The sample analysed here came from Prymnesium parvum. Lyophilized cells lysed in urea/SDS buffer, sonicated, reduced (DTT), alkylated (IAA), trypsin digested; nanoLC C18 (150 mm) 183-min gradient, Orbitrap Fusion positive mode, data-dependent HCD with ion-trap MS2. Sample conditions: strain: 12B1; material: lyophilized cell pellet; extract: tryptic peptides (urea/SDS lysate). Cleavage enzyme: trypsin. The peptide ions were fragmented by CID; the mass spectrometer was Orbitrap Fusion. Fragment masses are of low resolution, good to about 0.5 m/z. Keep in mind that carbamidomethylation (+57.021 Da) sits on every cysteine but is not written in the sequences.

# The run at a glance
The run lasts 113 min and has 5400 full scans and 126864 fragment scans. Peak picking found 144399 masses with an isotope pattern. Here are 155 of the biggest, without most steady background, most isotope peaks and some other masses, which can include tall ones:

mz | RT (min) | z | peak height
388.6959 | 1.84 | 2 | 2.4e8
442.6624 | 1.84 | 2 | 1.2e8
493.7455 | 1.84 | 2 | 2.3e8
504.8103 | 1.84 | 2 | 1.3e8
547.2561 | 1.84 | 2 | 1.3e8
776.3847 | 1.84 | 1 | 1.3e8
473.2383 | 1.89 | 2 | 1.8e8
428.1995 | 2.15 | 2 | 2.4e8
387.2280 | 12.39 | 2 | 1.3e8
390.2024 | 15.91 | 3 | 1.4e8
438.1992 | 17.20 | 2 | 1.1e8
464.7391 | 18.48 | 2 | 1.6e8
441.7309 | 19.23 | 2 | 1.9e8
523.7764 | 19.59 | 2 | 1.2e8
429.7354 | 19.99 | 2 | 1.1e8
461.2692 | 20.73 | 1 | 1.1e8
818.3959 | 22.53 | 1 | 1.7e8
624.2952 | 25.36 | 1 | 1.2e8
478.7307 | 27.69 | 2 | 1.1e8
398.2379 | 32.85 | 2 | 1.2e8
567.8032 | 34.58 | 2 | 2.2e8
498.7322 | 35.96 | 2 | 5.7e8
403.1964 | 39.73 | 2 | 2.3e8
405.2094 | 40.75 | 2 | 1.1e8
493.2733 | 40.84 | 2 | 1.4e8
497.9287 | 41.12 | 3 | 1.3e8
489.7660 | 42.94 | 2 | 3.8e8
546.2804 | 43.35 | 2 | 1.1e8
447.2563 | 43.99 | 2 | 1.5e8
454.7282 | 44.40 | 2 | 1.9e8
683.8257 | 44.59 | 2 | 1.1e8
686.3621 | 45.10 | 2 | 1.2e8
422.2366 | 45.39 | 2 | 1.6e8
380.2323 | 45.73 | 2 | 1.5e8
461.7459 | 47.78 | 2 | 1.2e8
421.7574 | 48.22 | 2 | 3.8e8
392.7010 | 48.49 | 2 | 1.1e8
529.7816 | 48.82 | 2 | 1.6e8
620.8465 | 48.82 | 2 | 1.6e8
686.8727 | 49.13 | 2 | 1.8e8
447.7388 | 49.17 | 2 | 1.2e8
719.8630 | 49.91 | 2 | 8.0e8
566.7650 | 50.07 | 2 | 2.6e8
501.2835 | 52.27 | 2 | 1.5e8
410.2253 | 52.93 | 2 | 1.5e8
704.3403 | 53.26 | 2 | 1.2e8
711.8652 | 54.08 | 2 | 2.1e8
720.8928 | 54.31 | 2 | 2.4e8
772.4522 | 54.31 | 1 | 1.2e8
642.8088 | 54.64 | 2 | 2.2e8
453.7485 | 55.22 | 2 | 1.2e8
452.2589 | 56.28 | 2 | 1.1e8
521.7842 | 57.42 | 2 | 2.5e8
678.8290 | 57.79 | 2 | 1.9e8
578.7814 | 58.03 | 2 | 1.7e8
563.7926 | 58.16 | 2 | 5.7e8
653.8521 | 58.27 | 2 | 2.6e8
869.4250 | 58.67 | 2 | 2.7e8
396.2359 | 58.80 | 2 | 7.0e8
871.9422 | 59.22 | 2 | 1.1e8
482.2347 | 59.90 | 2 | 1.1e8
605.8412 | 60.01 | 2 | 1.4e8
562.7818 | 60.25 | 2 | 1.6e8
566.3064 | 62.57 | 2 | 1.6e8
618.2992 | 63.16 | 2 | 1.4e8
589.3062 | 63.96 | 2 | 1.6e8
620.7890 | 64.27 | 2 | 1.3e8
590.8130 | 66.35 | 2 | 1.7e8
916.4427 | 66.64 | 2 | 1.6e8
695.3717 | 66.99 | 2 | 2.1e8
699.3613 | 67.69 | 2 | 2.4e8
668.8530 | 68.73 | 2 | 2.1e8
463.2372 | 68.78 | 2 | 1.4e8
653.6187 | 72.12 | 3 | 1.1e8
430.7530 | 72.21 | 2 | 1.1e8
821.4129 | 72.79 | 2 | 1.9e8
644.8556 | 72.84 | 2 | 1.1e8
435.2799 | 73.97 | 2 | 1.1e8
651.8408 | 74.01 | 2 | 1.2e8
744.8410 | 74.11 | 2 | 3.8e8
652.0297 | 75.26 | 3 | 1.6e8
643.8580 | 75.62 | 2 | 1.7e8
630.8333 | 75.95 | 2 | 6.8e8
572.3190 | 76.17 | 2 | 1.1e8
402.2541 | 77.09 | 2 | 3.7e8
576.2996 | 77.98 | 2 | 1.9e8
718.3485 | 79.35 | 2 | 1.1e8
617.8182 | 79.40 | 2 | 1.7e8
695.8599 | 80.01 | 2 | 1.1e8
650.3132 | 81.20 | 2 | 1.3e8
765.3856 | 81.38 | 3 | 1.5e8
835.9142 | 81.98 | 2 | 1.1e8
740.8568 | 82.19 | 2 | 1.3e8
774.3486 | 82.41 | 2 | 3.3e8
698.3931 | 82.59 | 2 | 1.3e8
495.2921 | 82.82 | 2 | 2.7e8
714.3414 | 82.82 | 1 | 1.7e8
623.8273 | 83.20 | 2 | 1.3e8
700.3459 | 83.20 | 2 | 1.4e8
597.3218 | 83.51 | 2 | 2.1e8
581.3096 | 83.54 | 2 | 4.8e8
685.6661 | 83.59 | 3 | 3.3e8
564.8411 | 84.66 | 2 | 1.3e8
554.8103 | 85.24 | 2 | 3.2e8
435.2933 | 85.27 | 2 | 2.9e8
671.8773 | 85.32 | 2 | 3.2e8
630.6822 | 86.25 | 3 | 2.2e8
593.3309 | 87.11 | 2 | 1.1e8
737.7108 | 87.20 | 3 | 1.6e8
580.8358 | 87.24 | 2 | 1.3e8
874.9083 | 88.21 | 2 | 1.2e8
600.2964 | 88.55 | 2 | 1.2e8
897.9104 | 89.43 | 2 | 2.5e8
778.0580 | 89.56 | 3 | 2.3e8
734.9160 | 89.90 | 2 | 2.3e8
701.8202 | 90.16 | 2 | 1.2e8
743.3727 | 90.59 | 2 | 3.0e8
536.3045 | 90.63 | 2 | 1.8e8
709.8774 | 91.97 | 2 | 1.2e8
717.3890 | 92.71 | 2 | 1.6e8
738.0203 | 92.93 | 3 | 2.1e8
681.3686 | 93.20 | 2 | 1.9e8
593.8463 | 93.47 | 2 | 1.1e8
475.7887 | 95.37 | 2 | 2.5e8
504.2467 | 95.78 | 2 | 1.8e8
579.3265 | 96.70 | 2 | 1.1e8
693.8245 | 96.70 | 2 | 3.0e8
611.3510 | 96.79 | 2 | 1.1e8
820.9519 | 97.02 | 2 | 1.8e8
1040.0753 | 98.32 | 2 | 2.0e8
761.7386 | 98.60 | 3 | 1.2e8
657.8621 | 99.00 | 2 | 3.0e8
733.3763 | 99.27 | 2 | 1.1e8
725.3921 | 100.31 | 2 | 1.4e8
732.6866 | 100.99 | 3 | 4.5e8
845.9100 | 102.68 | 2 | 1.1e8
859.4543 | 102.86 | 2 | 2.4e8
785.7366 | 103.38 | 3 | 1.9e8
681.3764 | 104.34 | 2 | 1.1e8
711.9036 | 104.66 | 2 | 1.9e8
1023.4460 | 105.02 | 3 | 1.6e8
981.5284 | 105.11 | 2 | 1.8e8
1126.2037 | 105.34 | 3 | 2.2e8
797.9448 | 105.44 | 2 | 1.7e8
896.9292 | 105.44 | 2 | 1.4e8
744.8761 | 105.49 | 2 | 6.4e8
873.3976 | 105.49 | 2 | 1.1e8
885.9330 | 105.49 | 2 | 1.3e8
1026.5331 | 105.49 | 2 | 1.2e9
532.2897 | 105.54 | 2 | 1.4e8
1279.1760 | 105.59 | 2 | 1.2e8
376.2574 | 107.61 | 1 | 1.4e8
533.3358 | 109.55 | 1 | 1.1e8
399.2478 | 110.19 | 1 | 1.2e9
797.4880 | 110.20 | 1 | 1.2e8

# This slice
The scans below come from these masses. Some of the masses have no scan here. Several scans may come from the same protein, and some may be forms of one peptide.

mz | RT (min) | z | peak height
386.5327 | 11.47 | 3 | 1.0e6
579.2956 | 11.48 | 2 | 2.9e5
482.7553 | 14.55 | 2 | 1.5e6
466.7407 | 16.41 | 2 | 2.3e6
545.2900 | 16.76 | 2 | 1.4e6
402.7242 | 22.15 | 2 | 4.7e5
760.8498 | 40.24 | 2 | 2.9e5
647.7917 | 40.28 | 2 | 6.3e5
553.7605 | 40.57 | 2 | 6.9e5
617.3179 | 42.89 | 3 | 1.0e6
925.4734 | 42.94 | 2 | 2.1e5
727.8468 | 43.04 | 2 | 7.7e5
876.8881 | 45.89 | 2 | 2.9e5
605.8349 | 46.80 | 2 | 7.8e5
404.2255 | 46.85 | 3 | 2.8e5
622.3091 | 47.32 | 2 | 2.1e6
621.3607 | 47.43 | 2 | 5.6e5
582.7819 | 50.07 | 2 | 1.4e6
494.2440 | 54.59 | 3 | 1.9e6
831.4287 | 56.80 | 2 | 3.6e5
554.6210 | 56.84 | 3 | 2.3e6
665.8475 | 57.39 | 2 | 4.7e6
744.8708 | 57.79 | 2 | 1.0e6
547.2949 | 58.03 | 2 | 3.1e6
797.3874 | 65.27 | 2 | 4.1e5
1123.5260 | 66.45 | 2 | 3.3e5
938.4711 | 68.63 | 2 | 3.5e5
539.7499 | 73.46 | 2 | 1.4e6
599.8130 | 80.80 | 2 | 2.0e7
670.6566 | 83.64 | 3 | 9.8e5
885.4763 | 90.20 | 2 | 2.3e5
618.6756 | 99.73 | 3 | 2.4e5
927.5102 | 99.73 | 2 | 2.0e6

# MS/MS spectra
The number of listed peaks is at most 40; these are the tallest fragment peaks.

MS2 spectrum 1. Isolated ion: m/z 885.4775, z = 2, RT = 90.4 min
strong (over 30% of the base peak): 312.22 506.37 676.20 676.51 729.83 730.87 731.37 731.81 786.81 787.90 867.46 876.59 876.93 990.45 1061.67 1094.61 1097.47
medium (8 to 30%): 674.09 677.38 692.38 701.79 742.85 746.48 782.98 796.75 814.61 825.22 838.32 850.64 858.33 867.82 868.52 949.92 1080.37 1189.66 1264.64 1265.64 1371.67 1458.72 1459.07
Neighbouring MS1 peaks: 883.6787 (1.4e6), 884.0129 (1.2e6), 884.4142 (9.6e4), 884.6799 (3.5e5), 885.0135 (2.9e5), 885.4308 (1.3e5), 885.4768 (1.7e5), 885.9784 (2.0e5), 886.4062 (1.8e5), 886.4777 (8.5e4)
Candidates:
1. TPLPTAQATGGVGLPFSR | 0.90
Protein: Uncharacterized protein (AB1Y20_011469, A0AB34IIP8)
Fragment annotation: 312.22 (b3); 506.37 (y4); 676.51 (y6); 677.38 (y6 M+1); 692.38 (b7-NH3); 729.83 (y15(2+)); 786.81 (y16(2+)); 814.61 (y8-H2O); 876.93 (prec-H2O(2+)); 990.45 (y10); 1061.67 (y11); 1094.61 (b12); 1189.66 (y12); 1264.64 (b14); 1265.64 (b14 M+1); 1459.07 (y15)

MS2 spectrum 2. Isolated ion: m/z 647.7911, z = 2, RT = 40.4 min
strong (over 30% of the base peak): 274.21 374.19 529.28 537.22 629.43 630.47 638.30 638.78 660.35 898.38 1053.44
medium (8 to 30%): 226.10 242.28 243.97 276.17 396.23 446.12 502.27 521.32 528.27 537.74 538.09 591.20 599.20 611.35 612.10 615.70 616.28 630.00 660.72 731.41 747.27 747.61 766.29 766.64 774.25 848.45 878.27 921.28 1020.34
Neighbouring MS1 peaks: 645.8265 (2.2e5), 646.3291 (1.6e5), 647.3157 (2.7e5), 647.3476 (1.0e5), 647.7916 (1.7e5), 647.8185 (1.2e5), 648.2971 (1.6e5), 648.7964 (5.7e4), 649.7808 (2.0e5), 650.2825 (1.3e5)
Candidates:
1. LQDCEQFQAR | 0.90
Protein: PA domain-containing protein (AB1Y20_007397, A0AB34IUV5)
Fragment annotation: 242.28 (b2); 374.19 (y3); 521.32 (y4); 591.20 (y9(2+)); 638.78 (prec-H2O(2+)); 774.25 (b6); 921.28 (b7); 1053.44 (y8)

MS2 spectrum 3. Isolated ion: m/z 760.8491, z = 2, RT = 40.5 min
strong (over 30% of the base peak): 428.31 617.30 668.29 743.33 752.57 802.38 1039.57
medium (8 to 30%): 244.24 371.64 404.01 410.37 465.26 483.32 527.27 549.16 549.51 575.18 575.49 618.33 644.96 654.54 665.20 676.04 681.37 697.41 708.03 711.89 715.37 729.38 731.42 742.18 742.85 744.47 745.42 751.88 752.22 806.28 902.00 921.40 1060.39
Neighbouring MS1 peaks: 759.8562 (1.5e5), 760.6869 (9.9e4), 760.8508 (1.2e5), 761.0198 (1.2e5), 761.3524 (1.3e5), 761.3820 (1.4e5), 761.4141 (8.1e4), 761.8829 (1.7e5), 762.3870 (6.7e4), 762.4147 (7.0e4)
Candidates:
1. AQSAEIDGEAQVM[Oxidation]R | 0.90
Protein: Major vault protein (AB1Y20_020887, A0AB34JZD3)
Fragment annotation: 404.01 (y7(2+) or y3-NH3); 549.51 (y4); 697.41 (b7-H2O); 715.37 (b7); 731.42 (y6-H2O); 751.88 (prec-H2O(2+)); 806.28 (y7); 921.40 (y8)

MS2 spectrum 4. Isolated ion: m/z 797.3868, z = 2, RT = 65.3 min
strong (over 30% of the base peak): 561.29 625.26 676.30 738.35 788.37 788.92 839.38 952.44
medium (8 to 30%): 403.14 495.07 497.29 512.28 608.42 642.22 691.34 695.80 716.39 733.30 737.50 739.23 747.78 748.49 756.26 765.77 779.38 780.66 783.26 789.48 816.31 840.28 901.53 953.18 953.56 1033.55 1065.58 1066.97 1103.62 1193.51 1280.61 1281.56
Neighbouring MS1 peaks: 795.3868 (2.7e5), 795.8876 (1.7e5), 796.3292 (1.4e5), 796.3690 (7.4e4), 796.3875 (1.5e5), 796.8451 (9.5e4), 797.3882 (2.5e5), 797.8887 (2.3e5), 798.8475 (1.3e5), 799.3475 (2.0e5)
Candidates:
1. QNASGALIYDPESTK | 0.99
Protein: Uncharacterized protein (AB1Y20_003805, A0AB34J4W7)
Fragment annotation: 512.28 (b6-NH3); 561.29 (y5); 625.26 (b7-NH3); 642.22 (b7); 676.30 (y6); 733.30 (y14(2+)); 738.35 (b8-NH3); 739.23 (b8-NH3 M+1); 788.37 (prec-H2O(2+)); 839.38 (y7); 840.28 (y7 M+1); 952.44 (y8); 1033.55 (b10); 1065.58 (y9); 1193.51 (y11); 1280.61 (y12)

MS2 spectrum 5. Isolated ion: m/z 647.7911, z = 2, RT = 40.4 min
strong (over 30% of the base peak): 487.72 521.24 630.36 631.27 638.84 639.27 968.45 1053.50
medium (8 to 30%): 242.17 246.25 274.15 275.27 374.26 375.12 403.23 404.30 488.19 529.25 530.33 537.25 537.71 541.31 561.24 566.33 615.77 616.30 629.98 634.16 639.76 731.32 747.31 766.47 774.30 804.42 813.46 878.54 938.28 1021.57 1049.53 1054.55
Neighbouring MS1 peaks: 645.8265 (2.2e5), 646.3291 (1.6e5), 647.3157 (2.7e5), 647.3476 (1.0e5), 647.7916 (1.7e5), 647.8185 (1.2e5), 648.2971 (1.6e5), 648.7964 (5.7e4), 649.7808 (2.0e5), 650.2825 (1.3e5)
Same precursor as scan 2 and at about the same time. Recurring here: that scan's b2, b6, y3, y4 and y8.
Candidates:
1. LQDCEQFQAR | 0.98
Protein: PA domain-containing protein (AB1Y20_007397, A0AB34IUV5)
Fragment annotation: 242.17 (b2); 246.25 (y2); 374.26 (y3); 521.24 (y4); 638.84 (prec-H2O(2+)); 774.30 (b6); 1049.53 (b8); 1053.50 (y8); 1054.55 (y8 M+1)

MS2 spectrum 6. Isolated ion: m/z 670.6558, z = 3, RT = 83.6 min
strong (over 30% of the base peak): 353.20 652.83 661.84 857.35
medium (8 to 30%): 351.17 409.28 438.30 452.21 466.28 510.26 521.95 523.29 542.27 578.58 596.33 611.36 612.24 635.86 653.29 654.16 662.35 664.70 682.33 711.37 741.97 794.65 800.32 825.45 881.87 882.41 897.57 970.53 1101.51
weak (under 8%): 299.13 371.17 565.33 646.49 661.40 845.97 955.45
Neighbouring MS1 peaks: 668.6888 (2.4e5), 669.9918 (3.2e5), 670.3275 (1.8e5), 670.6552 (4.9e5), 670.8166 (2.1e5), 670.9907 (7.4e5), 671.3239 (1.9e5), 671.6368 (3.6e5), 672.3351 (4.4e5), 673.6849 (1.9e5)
Candidates:
1. SCIDIRPEEDIATTYAR | 0.90
Protein: FIST C-domain domain-containing protein (AB1Y20_023281, A0AB34JFR2)
Fragment annotation: 409.28 (y3); 510.26 (y4); 611.36 (y5); 682.33 (y6); 711.37 (y12(2+)); 741.97 (b13-H2O(2+)); 825.45 (y14(2+) or b7-NH3); 881.87 (y15(2+))

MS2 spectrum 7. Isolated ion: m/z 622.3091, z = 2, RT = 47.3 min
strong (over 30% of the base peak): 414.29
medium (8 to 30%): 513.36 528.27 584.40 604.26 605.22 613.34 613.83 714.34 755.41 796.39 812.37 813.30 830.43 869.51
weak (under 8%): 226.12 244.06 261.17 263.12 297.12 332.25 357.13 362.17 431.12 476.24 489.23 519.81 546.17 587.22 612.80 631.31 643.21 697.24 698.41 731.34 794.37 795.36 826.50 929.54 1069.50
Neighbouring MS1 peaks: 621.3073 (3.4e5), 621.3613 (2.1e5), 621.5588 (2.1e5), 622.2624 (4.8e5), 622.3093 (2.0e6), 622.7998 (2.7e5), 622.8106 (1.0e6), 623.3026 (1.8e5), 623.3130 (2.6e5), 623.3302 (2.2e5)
Candidates:
1. TSWNGNAVPAAR | 0.99
Protein: Major vault protein (AB1Y20_020887, A0AB34JZD3)
Fragment annotation: 357.13 (b3-H2O); 414.29 (y4); 489.23 (b4); 513.36 (y5); 528.27 (b5-H2O); 546.17 (b5); 584.40 (y6); 613.34 (prec-H2O(2+)); 643.21 (b6-NH3); 698.41 (y7); 714.34 (b7-NH3); 731.34 (b7); 755.41 (y8); 812.37 (b8-H2O); 813.30 (b8-NH3); 830.43 (b8); 869.51 (y9); 1069.50 (b11)

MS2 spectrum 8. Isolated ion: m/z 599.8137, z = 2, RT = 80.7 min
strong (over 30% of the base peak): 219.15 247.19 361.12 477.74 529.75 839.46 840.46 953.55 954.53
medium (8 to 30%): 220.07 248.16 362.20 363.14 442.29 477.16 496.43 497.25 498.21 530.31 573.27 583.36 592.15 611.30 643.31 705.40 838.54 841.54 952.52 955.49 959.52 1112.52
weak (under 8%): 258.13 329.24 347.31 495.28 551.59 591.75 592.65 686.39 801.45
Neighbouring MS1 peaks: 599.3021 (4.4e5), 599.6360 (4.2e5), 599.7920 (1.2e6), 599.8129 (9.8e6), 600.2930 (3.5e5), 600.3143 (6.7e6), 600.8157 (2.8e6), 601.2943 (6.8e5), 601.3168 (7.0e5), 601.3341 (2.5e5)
Candidates: no peptide assigned

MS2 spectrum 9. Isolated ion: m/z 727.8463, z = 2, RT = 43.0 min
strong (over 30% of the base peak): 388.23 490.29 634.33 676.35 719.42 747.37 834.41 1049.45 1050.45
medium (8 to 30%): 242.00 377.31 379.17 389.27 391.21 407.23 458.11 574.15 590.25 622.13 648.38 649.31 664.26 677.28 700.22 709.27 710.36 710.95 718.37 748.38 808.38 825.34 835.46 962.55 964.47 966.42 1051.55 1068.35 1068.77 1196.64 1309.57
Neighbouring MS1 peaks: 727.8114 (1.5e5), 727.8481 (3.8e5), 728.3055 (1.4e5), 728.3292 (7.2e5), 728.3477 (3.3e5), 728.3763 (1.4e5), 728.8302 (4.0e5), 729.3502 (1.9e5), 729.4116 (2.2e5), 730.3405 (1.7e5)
Candidates: no reliable match

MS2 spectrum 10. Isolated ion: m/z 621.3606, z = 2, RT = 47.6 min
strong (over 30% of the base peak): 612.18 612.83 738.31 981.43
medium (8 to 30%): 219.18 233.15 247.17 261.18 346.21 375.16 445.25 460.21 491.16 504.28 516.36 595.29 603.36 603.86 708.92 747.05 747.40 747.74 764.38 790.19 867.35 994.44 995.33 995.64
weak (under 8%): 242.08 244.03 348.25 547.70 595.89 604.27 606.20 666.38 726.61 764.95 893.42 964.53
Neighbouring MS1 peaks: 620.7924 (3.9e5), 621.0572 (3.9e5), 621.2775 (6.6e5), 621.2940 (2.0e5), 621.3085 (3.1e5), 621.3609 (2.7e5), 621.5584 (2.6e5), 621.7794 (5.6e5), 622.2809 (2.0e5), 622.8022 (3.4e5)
Candidates:
1. RLTELIGPTGGK | 0.60
Protein: Arginosuccinase (AB1Y20_010245, A0AB34K6M7), if the peptide is right
Fragment annotation: 242.08 (a2); 244.03 (y3-NH3); 261.18 (y3); 516.36 (y6); 595.29 (b5-H2O); 612.18 (prec-H2O(2+)); 726.61 (b6); 964.53 (b9-NH3); 981.43 (b9)

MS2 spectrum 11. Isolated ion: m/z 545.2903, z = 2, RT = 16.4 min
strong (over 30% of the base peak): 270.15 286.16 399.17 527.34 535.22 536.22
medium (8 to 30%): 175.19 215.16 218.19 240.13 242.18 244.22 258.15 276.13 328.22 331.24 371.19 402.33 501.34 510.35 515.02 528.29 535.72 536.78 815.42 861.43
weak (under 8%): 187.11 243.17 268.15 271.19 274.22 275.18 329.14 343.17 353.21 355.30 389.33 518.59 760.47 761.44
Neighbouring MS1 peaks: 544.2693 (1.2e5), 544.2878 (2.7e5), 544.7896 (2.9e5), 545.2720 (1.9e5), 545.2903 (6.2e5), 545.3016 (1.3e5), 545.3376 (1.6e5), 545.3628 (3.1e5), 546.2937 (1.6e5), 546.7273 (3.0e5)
Candidates:
1. RGDATSAVGVR selected as M+1 | 0.60
2. VQTLPM[Oxidation]EVR selected as M+1 | 0.10
More than one sequence is compatible with the scan.
Protein: Uncharacterized protein (AB1Y20_023535, A0AB34JGN1), if the peptide is right
Fragment annotation (top candidate): 175.19 (y1); 274.22 (y2); 331.24 (y3); 501.34 (y5 or b5); 536.22 (prec-H2O(2+)); 760.47 (y8); 815.42 (b9)

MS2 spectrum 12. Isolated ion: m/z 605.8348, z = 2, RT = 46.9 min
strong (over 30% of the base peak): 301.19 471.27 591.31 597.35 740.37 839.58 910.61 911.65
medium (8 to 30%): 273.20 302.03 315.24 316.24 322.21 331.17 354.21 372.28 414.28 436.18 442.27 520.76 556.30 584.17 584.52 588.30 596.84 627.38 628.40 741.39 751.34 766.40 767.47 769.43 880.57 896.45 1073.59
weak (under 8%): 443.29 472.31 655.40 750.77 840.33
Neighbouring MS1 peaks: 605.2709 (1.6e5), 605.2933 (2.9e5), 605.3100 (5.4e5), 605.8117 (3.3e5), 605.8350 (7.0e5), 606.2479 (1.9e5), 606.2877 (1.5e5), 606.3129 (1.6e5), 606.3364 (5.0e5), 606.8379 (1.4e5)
Candidates:
1. HYAVIANPVAR | 0.99
Protein: Major vault protein (AB1Y20_020887, A0AB34JZD3)
Fragment annotation: 273.20 (a2); 301.19 (b2); 354.21 (b3-H2O); 372.28 (b3); 442.27 (y4); 471.27 (b4); 472.31 (b4 M+1); 556.30 (y5); 596.84 (prec-H2O(2+)); 627.38 (y6); 628.40 (y6 M+1); 655.40 (b6); 740.37 (y7); 741.39 (y7 M+1); 751.34 (b7-H2O); 769.43 (b7); 839.58 (y8); 910.61 (y9); 911.65 (y9 M+1); 1073.59 (y10)

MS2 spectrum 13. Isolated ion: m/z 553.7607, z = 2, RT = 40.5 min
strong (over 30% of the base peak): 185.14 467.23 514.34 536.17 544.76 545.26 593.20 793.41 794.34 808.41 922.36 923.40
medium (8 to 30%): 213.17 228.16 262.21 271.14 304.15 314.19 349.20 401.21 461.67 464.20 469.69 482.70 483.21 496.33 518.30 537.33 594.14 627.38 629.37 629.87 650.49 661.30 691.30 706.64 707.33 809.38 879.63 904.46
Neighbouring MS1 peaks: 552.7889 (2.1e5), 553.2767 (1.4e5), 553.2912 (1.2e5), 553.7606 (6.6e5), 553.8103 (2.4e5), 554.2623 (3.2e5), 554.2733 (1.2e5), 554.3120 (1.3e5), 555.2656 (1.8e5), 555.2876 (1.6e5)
Candidates:
1. ALESLEDSDK | 0.99
Protein: Major vault protein (AB1Y20_020887, A0AB34JZD3)
Fragment annotation: 185.14 (b2); 262.21 (y2); 314.19 (b3); 349.20 (y3); 401.21 (b4); 461.67 (y8(2+)); 464.20 (y4); 496.33 (b5-H2O); 514.34 (b5); 518.30 (y9(2+)); 544.76 (prec-H2O(2+)); 593.20 (y5); 594.14 (y5 M+1); 793.41 (y7); 794.34 (y7 M+1); 922.36 (y8); 923.40 (y8 M+1)

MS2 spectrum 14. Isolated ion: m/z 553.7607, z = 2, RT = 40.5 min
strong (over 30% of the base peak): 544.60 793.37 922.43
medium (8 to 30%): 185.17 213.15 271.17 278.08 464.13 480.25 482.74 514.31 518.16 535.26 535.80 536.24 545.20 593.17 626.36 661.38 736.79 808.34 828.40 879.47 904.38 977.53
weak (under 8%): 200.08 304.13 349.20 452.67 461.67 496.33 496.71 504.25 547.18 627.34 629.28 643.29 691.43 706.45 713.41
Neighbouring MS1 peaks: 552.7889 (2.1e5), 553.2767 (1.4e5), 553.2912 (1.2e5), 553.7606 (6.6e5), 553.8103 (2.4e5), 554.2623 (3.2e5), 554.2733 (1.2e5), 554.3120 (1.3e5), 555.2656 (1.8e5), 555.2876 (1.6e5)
Same precursor as scan 13 and at about the same time. Recurring here: that scan's b5, y3, y4, y5, y7, y8, y8(2+) and y9(2+).
Candidates:
1. ALESLEDSDK | 0.99
Protein: Major vault protein (AB1Y20_020887, A0AB34JZD3)
Fragment annotation: 185.17 (b2); 349.20 (y3); 452.67 (y8-H2O(2+)); 461.67 (y8(2+)); 464.13 (y4); 496.33 (b5-H2O); 514.31 (b5); 518.16 (y9(2+)); 544.60 (prec-H2O(2+)); 593.17 (y5); 643.29 (b6); 706.45 (y6); 793.37 (y7); 904.38 (y8-H2O); 922.43 (y8)

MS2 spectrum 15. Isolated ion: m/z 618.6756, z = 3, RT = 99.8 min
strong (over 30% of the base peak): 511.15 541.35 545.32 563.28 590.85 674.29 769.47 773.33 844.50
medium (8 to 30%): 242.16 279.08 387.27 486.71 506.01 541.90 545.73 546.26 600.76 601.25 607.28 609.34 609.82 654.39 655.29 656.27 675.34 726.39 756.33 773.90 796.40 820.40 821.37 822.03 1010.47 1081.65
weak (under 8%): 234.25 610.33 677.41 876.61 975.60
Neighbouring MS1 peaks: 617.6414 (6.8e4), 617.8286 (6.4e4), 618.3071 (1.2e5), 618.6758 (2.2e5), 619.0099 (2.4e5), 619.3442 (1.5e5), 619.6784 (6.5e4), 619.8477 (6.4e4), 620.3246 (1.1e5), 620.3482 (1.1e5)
Candidates:
1. LVLTNIDIQAVEPVDSK | 0.99
Protein: Major vault protein (AB1Y20_020887, A0AB34JZD3)
Fragment annotation: 234.25 (y2); 387.27 (y7(2+)); 486.71 (y9(2+)); 506.01 (b9(2+)); 541.35 (b5 or b10(2+)); 545.32 (y5); 590.85 (b11(2+)); 600.76 (y11(2+)); 654.39 (b6); 655.29 (b12(2+)); 674.29 (y6); 675.34 (y6 M+1); 769.47 (b7); 773.33 (y7); 821.37 (y15(2+)); 844.50 (y8); 1010.47 (b9); 1081.65 (b10)

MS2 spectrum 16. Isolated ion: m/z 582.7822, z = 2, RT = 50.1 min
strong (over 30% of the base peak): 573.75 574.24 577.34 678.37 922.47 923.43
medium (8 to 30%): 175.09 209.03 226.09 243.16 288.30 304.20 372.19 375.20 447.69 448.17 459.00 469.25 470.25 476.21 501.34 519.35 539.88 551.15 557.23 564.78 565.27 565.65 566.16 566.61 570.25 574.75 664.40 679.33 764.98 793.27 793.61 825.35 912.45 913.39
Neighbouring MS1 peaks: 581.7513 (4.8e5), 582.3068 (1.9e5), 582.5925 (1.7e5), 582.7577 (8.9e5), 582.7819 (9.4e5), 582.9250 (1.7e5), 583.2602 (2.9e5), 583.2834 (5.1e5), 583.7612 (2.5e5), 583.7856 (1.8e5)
Candidates:
1. NQEEYNVLR | 0.99
Protein: Dynein regulatory complex subunit 2 (AB1Y20_000391, A0AB34K684)
Fragment annotation: 175.09 (y1); 226.09 (b2-NH3); 243.16 (b2); 288.30 (y2); 372.19 (b3); 501.34 (y4); 573.75 (prec-H2O(2+)); 664.40 (y5); 922.47 (y7); 923.43 (y7 M+1)

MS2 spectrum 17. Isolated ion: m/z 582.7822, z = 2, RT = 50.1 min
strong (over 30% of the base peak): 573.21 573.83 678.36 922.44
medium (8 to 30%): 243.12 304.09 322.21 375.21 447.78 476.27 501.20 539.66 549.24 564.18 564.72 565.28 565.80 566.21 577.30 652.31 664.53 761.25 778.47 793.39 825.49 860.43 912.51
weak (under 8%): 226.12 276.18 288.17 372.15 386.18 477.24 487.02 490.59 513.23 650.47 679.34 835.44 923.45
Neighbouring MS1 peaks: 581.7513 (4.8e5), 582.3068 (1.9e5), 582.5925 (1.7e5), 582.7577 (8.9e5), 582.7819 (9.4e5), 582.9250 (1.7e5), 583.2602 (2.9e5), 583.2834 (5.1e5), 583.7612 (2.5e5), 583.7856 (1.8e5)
The same precursor as scan 16 and at about the same time. Recurring here: that scan's b2, b3, y2 and y7.
Candidates:
1. NQEEYNVLR | 0.99
Protein: Dynein regulatory complex subunit 2 (AB1Y20_000391, A0AB34K684)
Fragment annotation: 226.12 (b2-NH3); 243.12 (b2); 288.17 (y2); 372.15 (b3); 501.20 (b4); 573.83 (prec-H2O(2+)); 761.25 (b6-NH3); 793.39 (y6); 860.43 (b7-NH3); 922.44 (y7); 923.45 (y7 M+1)

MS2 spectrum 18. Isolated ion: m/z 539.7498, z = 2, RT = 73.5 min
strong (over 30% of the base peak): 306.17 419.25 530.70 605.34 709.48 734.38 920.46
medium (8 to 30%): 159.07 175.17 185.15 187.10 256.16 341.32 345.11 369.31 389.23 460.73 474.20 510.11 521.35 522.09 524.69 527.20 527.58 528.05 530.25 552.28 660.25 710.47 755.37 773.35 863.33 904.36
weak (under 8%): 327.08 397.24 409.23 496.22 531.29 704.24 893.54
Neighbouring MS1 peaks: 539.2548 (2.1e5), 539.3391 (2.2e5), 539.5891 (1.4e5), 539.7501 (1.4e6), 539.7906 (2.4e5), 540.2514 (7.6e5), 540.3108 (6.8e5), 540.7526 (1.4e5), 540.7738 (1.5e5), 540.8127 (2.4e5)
Candidates:
1. SAGEEWLMR | 0.99
Protein: Major vault protein (AB1Y20_020887, A0AB34JZD3)
Fragment annotation: 175.17 (y1); 306.17 (y2); 327.08 (b4-H2O); 345.11 (b4); 419.25 (y3); 460.73 (y7(2+)); 474.20 (b5); 496.22 (y8(2+)); 530.70 (prec-H2O(2+)); 605.34 (y4); 660.25 (b6); 734.38 (y5); 755.37 (b7-H2O); 773.35 (b7); 863.33 (y6); 904.36 (b8); 920.46 (y7)

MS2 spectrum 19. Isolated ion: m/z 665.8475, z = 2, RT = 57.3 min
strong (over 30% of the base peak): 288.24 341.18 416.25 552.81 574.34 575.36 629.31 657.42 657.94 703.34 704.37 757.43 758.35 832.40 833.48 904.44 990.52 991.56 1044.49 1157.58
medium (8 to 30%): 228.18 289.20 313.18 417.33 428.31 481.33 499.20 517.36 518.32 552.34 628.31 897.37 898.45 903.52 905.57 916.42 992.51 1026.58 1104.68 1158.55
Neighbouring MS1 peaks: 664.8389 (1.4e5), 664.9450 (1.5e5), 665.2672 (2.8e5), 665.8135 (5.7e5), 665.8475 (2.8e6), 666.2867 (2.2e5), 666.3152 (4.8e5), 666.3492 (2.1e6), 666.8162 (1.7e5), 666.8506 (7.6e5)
Candidates:
1. AGVLSAEEGTQIR | 0.99
Protein: Arginosuccinase (AB1Y20_010245, A0AB34K6M7)
Fragment annotation: 228.18 (b3); 288.24 (y2); 313.18 (a4); 341.18 (b4); 416.25 (y3); 428.31 (b5); 481.33 (b6-H2O); 517.36 (y4); 552.34 (y10(2+)); 574.34 (y5); 628.31 (b7); 703.34 (y6); 757.43 (b8); 832.40 (y7); 897.37 (b10-H2O); 903.52 (y8); 990.52 (y9); 1026.58 (b11-NH3)

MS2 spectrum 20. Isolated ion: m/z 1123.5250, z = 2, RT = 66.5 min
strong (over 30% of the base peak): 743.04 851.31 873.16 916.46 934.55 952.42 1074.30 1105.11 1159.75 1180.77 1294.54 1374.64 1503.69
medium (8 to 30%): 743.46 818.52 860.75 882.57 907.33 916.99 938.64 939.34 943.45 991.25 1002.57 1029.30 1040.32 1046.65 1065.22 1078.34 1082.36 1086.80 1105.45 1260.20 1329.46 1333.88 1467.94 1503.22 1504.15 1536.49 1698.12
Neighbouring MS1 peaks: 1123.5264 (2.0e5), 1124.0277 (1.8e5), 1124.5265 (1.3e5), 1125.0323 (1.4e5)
Candidates:
1. ASAAHPQSTTPPLDEPPDVSSAA | 0.90
Protein: Transmembrane protein (AB1Y20_006562, A0AB34J011)
Fragment annotation: 743.04 (y8); 851.31 (b9); 934.55 (b10-H2O); 952.42 (b10); 1294.54 (y13); 1374.64 (b14); 1503.69 (b15)

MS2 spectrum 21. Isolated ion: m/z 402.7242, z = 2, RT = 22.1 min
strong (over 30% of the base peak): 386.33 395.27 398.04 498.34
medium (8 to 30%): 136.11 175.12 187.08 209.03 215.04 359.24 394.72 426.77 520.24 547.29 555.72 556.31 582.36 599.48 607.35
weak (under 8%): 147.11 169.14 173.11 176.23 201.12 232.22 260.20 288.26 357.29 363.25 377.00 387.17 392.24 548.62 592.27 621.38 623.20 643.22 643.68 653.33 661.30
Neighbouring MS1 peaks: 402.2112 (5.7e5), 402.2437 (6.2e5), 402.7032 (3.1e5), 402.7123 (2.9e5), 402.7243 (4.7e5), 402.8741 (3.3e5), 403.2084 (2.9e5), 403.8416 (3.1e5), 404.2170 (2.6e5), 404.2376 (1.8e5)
Candidates: no confident match

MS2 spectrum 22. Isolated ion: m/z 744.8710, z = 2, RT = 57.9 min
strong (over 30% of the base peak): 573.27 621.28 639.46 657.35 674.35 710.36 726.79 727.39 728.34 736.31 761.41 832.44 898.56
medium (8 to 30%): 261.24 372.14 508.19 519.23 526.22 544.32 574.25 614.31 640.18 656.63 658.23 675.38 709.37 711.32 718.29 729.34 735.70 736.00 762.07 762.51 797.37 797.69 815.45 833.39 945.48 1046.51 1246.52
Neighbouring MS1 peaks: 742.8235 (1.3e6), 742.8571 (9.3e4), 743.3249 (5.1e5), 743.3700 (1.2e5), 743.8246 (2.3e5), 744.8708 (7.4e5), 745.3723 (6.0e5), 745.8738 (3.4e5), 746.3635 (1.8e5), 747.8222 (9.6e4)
Candidates:
1. EIEATLASTPEEAK | 0.99
Protein: Glycolipid transfer protein domain-containing protein (AB1Y20_002673, A0AB34JBP8)
Fragment annotation: 372.14 (b3); 526.22 (b5-H2O); 544.32 (b5); 573.27 (y5); 574.25 (y5 M+1); 657.35 (b6); 658.23 (b6 M+1); 674.35 (y6); 675.38 (y6 M+1); 710.36 (b7-H2O); 711.32 (b7-H2O M+1); 728.34 (b7); 729.34 (b7 M+1); 736.31 (prec-H2O(2+)); 761.41 (y7); 797.37 (b8-H2O); 815.45 (b8); 832.44 (y8); 833.39 (y8 M+1); 898.56 (b9-H2O); 945.48 (y9); 1046.51 (y10); 1246.52 (y12)

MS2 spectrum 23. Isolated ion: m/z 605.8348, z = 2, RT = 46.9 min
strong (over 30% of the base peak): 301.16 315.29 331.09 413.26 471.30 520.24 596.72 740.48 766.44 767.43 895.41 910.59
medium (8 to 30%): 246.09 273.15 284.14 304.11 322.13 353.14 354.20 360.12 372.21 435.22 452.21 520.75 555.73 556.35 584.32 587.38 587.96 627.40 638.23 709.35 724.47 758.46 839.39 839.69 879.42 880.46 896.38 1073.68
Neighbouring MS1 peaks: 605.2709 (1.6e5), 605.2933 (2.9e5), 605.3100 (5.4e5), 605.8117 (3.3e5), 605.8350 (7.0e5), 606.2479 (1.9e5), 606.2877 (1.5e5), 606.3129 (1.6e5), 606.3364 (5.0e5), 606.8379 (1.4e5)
Same precursor as scan 12 and at about the same time. Shared peaks include that scan's b3, b4, y5, y6, y7, y8, y9 and y10.
Candidates:
1. HYAVIANPVAR | 0.99
Protein: Major vault protein (AB1Y20_020887, A0AB34JZD3)
Fragment annotation: 246.09 (y2); 273.15 (a2); 301.16 (b2); 354.20 (b3-H2O); 372.21 (b3); 471.30 (b4); 556.35 (y5); 584.32 (b5); 596.72 (prec-H2O(2+)); 627.40 (y6); 740.48 (y7); 839.69 (y8); 910.59 (y9); 1073.68 (y10)

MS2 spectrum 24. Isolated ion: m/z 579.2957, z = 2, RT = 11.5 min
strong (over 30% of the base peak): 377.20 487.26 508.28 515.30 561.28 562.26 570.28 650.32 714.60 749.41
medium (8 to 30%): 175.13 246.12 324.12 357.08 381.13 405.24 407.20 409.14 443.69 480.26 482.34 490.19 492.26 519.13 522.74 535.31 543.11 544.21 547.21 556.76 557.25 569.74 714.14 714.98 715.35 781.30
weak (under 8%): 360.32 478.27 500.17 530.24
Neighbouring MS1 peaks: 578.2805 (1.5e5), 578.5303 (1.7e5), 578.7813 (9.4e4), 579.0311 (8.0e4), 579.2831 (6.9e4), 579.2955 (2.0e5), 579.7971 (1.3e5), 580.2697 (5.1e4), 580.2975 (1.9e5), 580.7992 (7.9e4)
Candidates:
1. LASHVASDTTR | 0.99
Protein: Protein-serine/threonine phosphatase (AB1Y20_019974, A0AB34JW18)
Fragment annotation: 175.13 (y1); 360.32 (y3-NH3); 377.20 (y3); 381.13 (a4); 409.14 (b4); 443.69 (y8(2+)); 478.27 (y9-H2O(2+)); 480.26 (a5); 487.26 (y9(2+)); 490.19 (b5-H2O); 492.26 (y4); 508.28 (b5); 522.74 (y10(2+)); 561.28 (b6-H2O); 570.28 (prec-H2O(2+)); 650.32 (y6); 749.41 (y7); 781.30 (b8)

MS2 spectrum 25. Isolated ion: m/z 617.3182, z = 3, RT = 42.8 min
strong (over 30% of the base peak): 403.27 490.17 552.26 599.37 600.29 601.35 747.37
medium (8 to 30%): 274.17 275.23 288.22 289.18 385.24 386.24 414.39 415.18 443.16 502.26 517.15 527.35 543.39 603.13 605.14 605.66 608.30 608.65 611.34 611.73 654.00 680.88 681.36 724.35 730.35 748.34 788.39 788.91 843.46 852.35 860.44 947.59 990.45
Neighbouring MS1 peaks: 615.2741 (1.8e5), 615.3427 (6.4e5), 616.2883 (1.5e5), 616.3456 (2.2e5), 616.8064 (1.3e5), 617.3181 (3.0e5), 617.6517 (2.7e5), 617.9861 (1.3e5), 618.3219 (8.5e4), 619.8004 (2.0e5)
Candidates:
1. KDVALSSTTSLEQSQQK | 0.99
Protein: Uncharacterized protein (AB1Y20_019347, A0AB34JTV7)
Fragment annotation: 275.23 (y2); 385.24 (y3-H2O); 386.24 (y3-NH3 or a4); 403.27 (y3); 414.39 (b4); 490.17 (y4); 527.35 (b5); 543.39 (b11-H2O(2+)); 552.26 (b11(2+)); 611.34 (prec-H2O(3+)); 680.88 (b13(2+)); 724.35 (b14(2+)); 730.35 (y6-NH3); 747.37 (y6); 748.34 (y6 M+1); 788.39 (b15(2+)); 843.46 (y7-NH3 or b16-H2O(2+)); 852.35 (b16(2+) or y16-H2O(2+)); 860.44 (y7); 947.59 (y8); 990.45 (b10)

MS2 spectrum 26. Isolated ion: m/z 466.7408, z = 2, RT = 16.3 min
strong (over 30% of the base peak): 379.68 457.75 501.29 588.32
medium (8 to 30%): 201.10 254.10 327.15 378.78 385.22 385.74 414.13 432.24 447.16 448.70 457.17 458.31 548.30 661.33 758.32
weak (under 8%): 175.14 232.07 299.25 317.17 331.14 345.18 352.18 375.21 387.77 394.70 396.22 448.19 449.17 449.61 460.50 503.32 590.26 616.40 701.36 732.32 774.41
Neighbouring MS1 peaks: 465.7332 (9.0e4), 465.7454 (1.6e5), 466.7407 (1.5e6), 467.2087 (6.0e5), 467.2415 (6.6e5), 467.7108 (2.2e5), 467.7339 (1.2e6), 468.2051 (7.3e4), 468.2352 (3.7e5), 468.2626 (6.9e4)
Candidates:
1. GDATSAVGVR | 0.80
2. GSTADNLVR | 0.10
3. SGSLSPTQR | 0.05
More than one sequence is compatible with the scan.
Protein: Uncharacterized protein (AB1Y20_023535, A0AB34JGN1), if the peptide is right
Fragment annotation (top candidate): 175.14 (y1); 317.17 (a4); 327.15 (b4-H2O); 331.14 (y3); 414.13 (b5-H2O); 432.24 (b5); 457.75 (prec-H2O(2+)); 501.29 (y5); 503.32 (b6); 588.32 (y6); 758.32 (b9)

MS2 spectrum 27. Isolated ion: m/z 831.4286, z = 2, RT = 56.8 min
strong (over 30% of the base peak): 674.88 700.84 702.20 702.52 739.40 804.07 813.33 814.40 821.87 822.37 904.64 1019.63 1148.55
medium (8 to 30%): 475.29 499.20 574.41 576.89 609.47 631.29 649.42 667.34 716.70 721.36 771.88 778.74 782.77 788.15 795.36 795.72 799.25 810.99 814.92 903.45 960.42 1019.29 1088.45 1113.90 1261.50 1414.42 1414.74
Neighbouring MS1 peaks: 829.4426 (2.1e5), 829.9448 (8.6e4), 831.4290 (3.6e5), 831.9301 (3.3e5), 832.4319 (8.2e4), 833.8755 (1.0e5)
Compared with scan 13, the neutral mass is about 555.34 Da heavier. Shifted by that mass, divided by the ion's charge: that scan's y3 to 904.64 (y9 here), y4 to 1019.63 (y10 here), y5 to 1148.55 (y11 here), y8(2+) to 739.40 (y14(2+) here).
Candidates:
1. ALESLEDSDKVGAVTK | 0.99
Protein: Major vault protein (AB1Y20_020887, A0AB34JZD3)
Fragment annotation: 475.29 (y5); 574.41 (y6); 631.29 (y12(2+)); 674.88 (y13(2+)); 702.52 (y7); 739.40 (y14(2+)); 822.37 (prec-H2O(2+)); 904.64 (y9); 960.42 (b9); 1019.63 (y10); 1088.45 (b10); 1148.55 (y11); 1261.50 (y12); 1414.74 (b14)

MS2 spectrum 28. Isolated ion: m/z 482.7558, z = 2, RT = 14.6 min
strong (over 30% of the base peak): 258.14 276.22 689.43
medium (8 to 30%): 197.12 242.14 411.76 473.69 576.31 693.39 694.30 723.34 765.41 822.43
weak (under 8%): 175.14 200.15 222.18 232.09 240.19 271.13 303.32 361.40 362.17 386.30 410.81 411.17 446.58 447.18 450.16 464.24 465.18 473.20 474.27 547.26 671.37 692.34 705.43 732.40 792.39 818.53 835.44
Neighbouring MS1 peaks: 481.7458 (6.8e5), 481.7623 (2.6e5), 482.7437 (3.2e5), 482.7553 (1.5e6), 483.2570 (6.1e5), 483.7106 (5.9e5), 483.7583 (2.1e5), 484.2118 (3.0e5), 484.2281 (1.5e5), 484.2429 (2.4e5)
Candidates:
1. AAVFGKDEK | 0.99
Protein: Major vault protein (AB1Y20_020887, A0AB34JZD3)
Fragment annotation: 242.14 (b3); 258.14 (y2-H2O); 276.22 (y2); 362.17 (y6(2+)); 411.76 (y7(2+)); 473.69 (prec-H2O(2+)); 576.31 (y5); 671.37 (b7-H2O); 689.43 (b7); 705.43 (y6-H2O); 723.34 (y6); 818.53 (b8); 822.43 (y7)

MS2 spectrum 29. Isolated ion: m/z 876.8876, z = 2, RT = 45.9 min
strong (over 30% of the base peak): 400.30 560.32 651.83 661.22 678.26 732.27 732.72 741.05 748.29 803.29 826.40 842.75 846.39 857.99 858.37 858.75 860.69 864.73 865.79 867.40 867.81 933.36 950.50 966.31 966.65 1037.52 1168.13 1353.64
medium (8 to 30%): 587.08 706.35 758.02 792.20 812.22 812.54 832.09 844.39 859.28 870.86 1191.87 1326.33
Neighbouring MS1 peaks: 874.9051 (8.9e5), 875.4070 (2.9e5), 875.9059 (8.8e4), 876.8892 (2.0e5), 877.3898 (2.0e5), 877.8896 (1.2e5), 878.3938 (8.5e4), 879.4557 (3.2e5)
Candidates:
1. LAQNCEAYAATCPAGR | 0.99
Protein: Uncharacterized protein (AB1Y20_018778, A0AB34JSD4)
Fragment annotation: 400.30 (y4); 560.32 (y5); 587.08 (b5); 661.22 (y6); 732.27 (y7); 803.29 (y8); 867.81 (prec-H2O(2+)); 950.50 (b8); 966.65 (y9); 1037.52 (y10); 1326.33 (y12); 1353.64 (b12)

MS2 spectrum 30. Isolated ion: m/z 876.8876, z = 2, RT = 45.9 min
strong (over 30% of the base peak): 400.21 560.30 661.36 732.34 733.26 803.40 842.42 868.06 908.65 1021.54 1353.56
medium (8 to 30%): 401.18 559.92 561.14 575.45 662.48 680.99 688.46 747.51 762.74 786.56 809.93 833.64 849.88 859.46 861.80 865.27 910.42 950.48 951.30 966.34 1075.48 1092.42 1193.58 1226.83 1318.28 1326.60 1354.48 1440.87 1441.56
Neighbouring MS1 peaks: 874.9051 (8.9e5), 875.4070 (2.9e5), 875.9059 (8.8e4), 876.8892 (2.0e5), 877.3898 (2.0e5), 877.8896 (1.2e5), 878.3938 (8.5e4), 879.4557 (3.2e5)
Same precursor as scan 29 and at about the same time. Recurring here: scan 29's b12, y4, y5, y6, y7, y8, y9 and y12.
Candidates:
1. LAQNCEAYAATCPAGR | 0.99
Protein: Uncharacterized protein (AB1Y20_018778, A0AB34JSD4)
Fragment annotation: 400.21 (y4); 401.18 (y4 M+1); 560.30 (y5); 561.14 (y5 M+1); 661.36 (y6); 662.48 (y6 M+1); 732.34 (y7); 733.26 (y7 M+1); 803.40 (y8); 868.06 (prec-H2O(2+)); 950.48 (b8); 966.34 (y9); 1021.54 (b9); 1075.48 (b10-NH3); 1092.42 (b10); 1193.58 (b11); 1326.60 (y12); 1353.56 (b12); 1354.48 (b12 M+1)

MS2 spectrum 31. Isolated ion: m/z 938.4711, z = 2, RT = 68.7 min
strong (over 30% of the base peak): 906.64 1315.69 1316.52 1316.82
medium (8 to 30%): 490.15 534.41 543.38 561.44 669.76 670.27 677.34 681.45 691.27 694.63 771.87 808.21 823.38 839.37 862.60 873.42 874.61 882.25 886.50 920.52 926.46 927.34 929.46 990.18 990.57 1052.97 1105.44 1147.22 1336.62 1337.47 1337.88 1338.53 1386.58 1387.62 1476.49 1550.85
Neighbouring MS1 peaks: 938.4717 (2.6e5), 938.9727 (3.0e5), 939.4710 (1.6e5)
Candidates: none found

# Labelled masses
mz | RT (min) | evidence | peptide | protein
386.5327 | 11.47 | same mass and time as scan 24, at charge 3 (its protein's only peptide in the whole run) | LASHVASDTTR | Protein-serine/threonine phosphatase (A0AB34JW18) (rests on one peptide)
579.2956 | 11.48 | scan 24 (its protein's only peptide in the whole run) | LASHVASDTTR | Protein-serine/threonine phosphatase (A0AB34JW18) (rests on one peptide)
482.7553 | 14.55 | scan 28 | AAVFGKDEK | Major vault protein (A0AB34JZD3)
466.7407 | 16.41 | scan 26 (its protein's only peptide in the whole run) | GDATSAVGVR (uncertain) | Uncharacterized protein (A0AB34JGN1), if the peptide is right (rests on one peptide)
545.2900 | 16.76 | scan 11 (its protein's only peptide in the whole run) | RGDATSAVGVR selected as M+1 (uncertain) | Uncharacterized protein (A0AB34JGN1), if the peptide is right (rests on one peptide)
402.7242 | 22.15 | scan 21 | unassigned | -
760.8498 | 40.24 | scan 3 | AQSAEIDGEAQVM[Oxidation]R | Major vault protein (A0AB34JZD3)
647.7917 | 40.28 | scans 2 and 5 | LQDCEQFQAR | PA domain-containing protein (A0AB34IUV5)
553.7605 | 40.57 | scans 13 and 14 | ALESLEDSDK | Major vault protein (A0AB34JZD3)
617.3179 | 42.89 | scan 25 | KDVALSSTTSLEQSQQK | Uncharacterized protein (A0AB34JTV7)
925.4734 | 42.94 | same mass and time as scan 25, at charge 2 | KDVALSSTTSLEQSQQK | Uncharacterized protein (A0AB34JTV7)
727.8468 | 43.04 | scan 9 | unassigned | -
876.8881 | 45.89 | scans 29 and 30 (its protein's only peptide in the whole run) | LAQNCEAYAATCPAGR | Uncharacterized protein (A0AB34JSD4) (rests on one peptide)
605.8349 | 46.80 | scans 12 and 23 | HYAVIANPVAR | Major vault protein (A0AB34JZD3)
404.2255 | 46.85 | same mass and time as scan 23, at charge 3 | HYAVIANPVAR | Major vault protein (A0AB34JZD3)
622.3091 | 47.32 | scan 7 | TSWNGNAVPAAR | Major vault protein (A0AB34JZD3)
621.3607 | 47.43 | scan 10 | RLTELIGPTGGK (uncertain) | Arginosuccinase (A0AB34K6M7), if the peptide is right
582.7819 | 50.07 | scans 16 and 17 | NQEEYNVLR | Dynein regulatory complex subunit 2 (A0AB34K684)
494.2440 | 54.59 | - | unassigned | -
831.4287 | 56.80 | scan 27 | ALESLEDSDKVGAVTK | Major vault protein (A0AB34JZD3)
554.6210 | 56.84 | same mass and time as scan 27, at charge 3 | ALESLEDSDKVGAVTK | Major vault protein (A0AB34JZD3)
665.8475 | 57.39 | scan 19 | AGVLSAEEGTQIR | Arginosuccinase (A0AB34K6M7)
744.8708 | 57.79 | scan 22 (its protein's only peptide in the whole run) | EIEATLASTPEEAK | Glycolipid transfer protein domain-containing protein (A0AB34JBP8) (rests on one peptide)
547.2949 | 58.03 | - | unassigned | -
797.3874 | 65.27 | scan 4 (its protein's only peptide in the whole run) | QNASGALIYDPESTK | Uncharacterized protein (A0AB34J4W7) (rests on one peptide)
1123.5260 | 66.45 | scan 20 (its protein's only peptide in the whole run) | ASAAHPQSTTPPLDEPPDVSSAA | Transmembrane protein (A0AB34J011) (rests on one peptide)
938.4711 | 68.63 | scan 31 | unassigned | -
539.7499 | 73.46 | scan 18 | SAGEEWLMR | Major vault protein (A0AB34JZD3)
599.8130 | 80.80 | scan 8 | unassigned | -
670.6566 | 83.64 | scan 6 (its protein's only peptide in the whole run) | SCIDIRPEEDIATTYAR | FIST C-domain domain-containing protein (A0AB34JFR2) (rests on one peptide)
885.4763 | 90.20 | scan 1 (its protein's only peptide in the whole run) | TPLPTAQATGGVGLPFSR | Uncharacterized protein (A0AB34IIP8) (rests on one peptide)
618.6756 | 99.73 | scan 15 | LVLTNIDIQAVEPVDSK | Major vault protein (A0AB34JZD3)
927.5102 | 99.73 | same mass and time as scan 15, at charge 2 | LVLTNIDIQAVEPVDSK | Major vault protein (A0AB34JZD3)

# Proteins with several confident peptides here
- Scans 3, 7, 12, 13, 14, 15, 18, 23, 27 and 28: 8 peptides of Major vault protein (AB1Y20_020887, A0AB34JZD3). These scans cover residues 87-97, 221-229, 367-382, 472-483, 632-640, 649-665 and 746-759 of its 870 residues.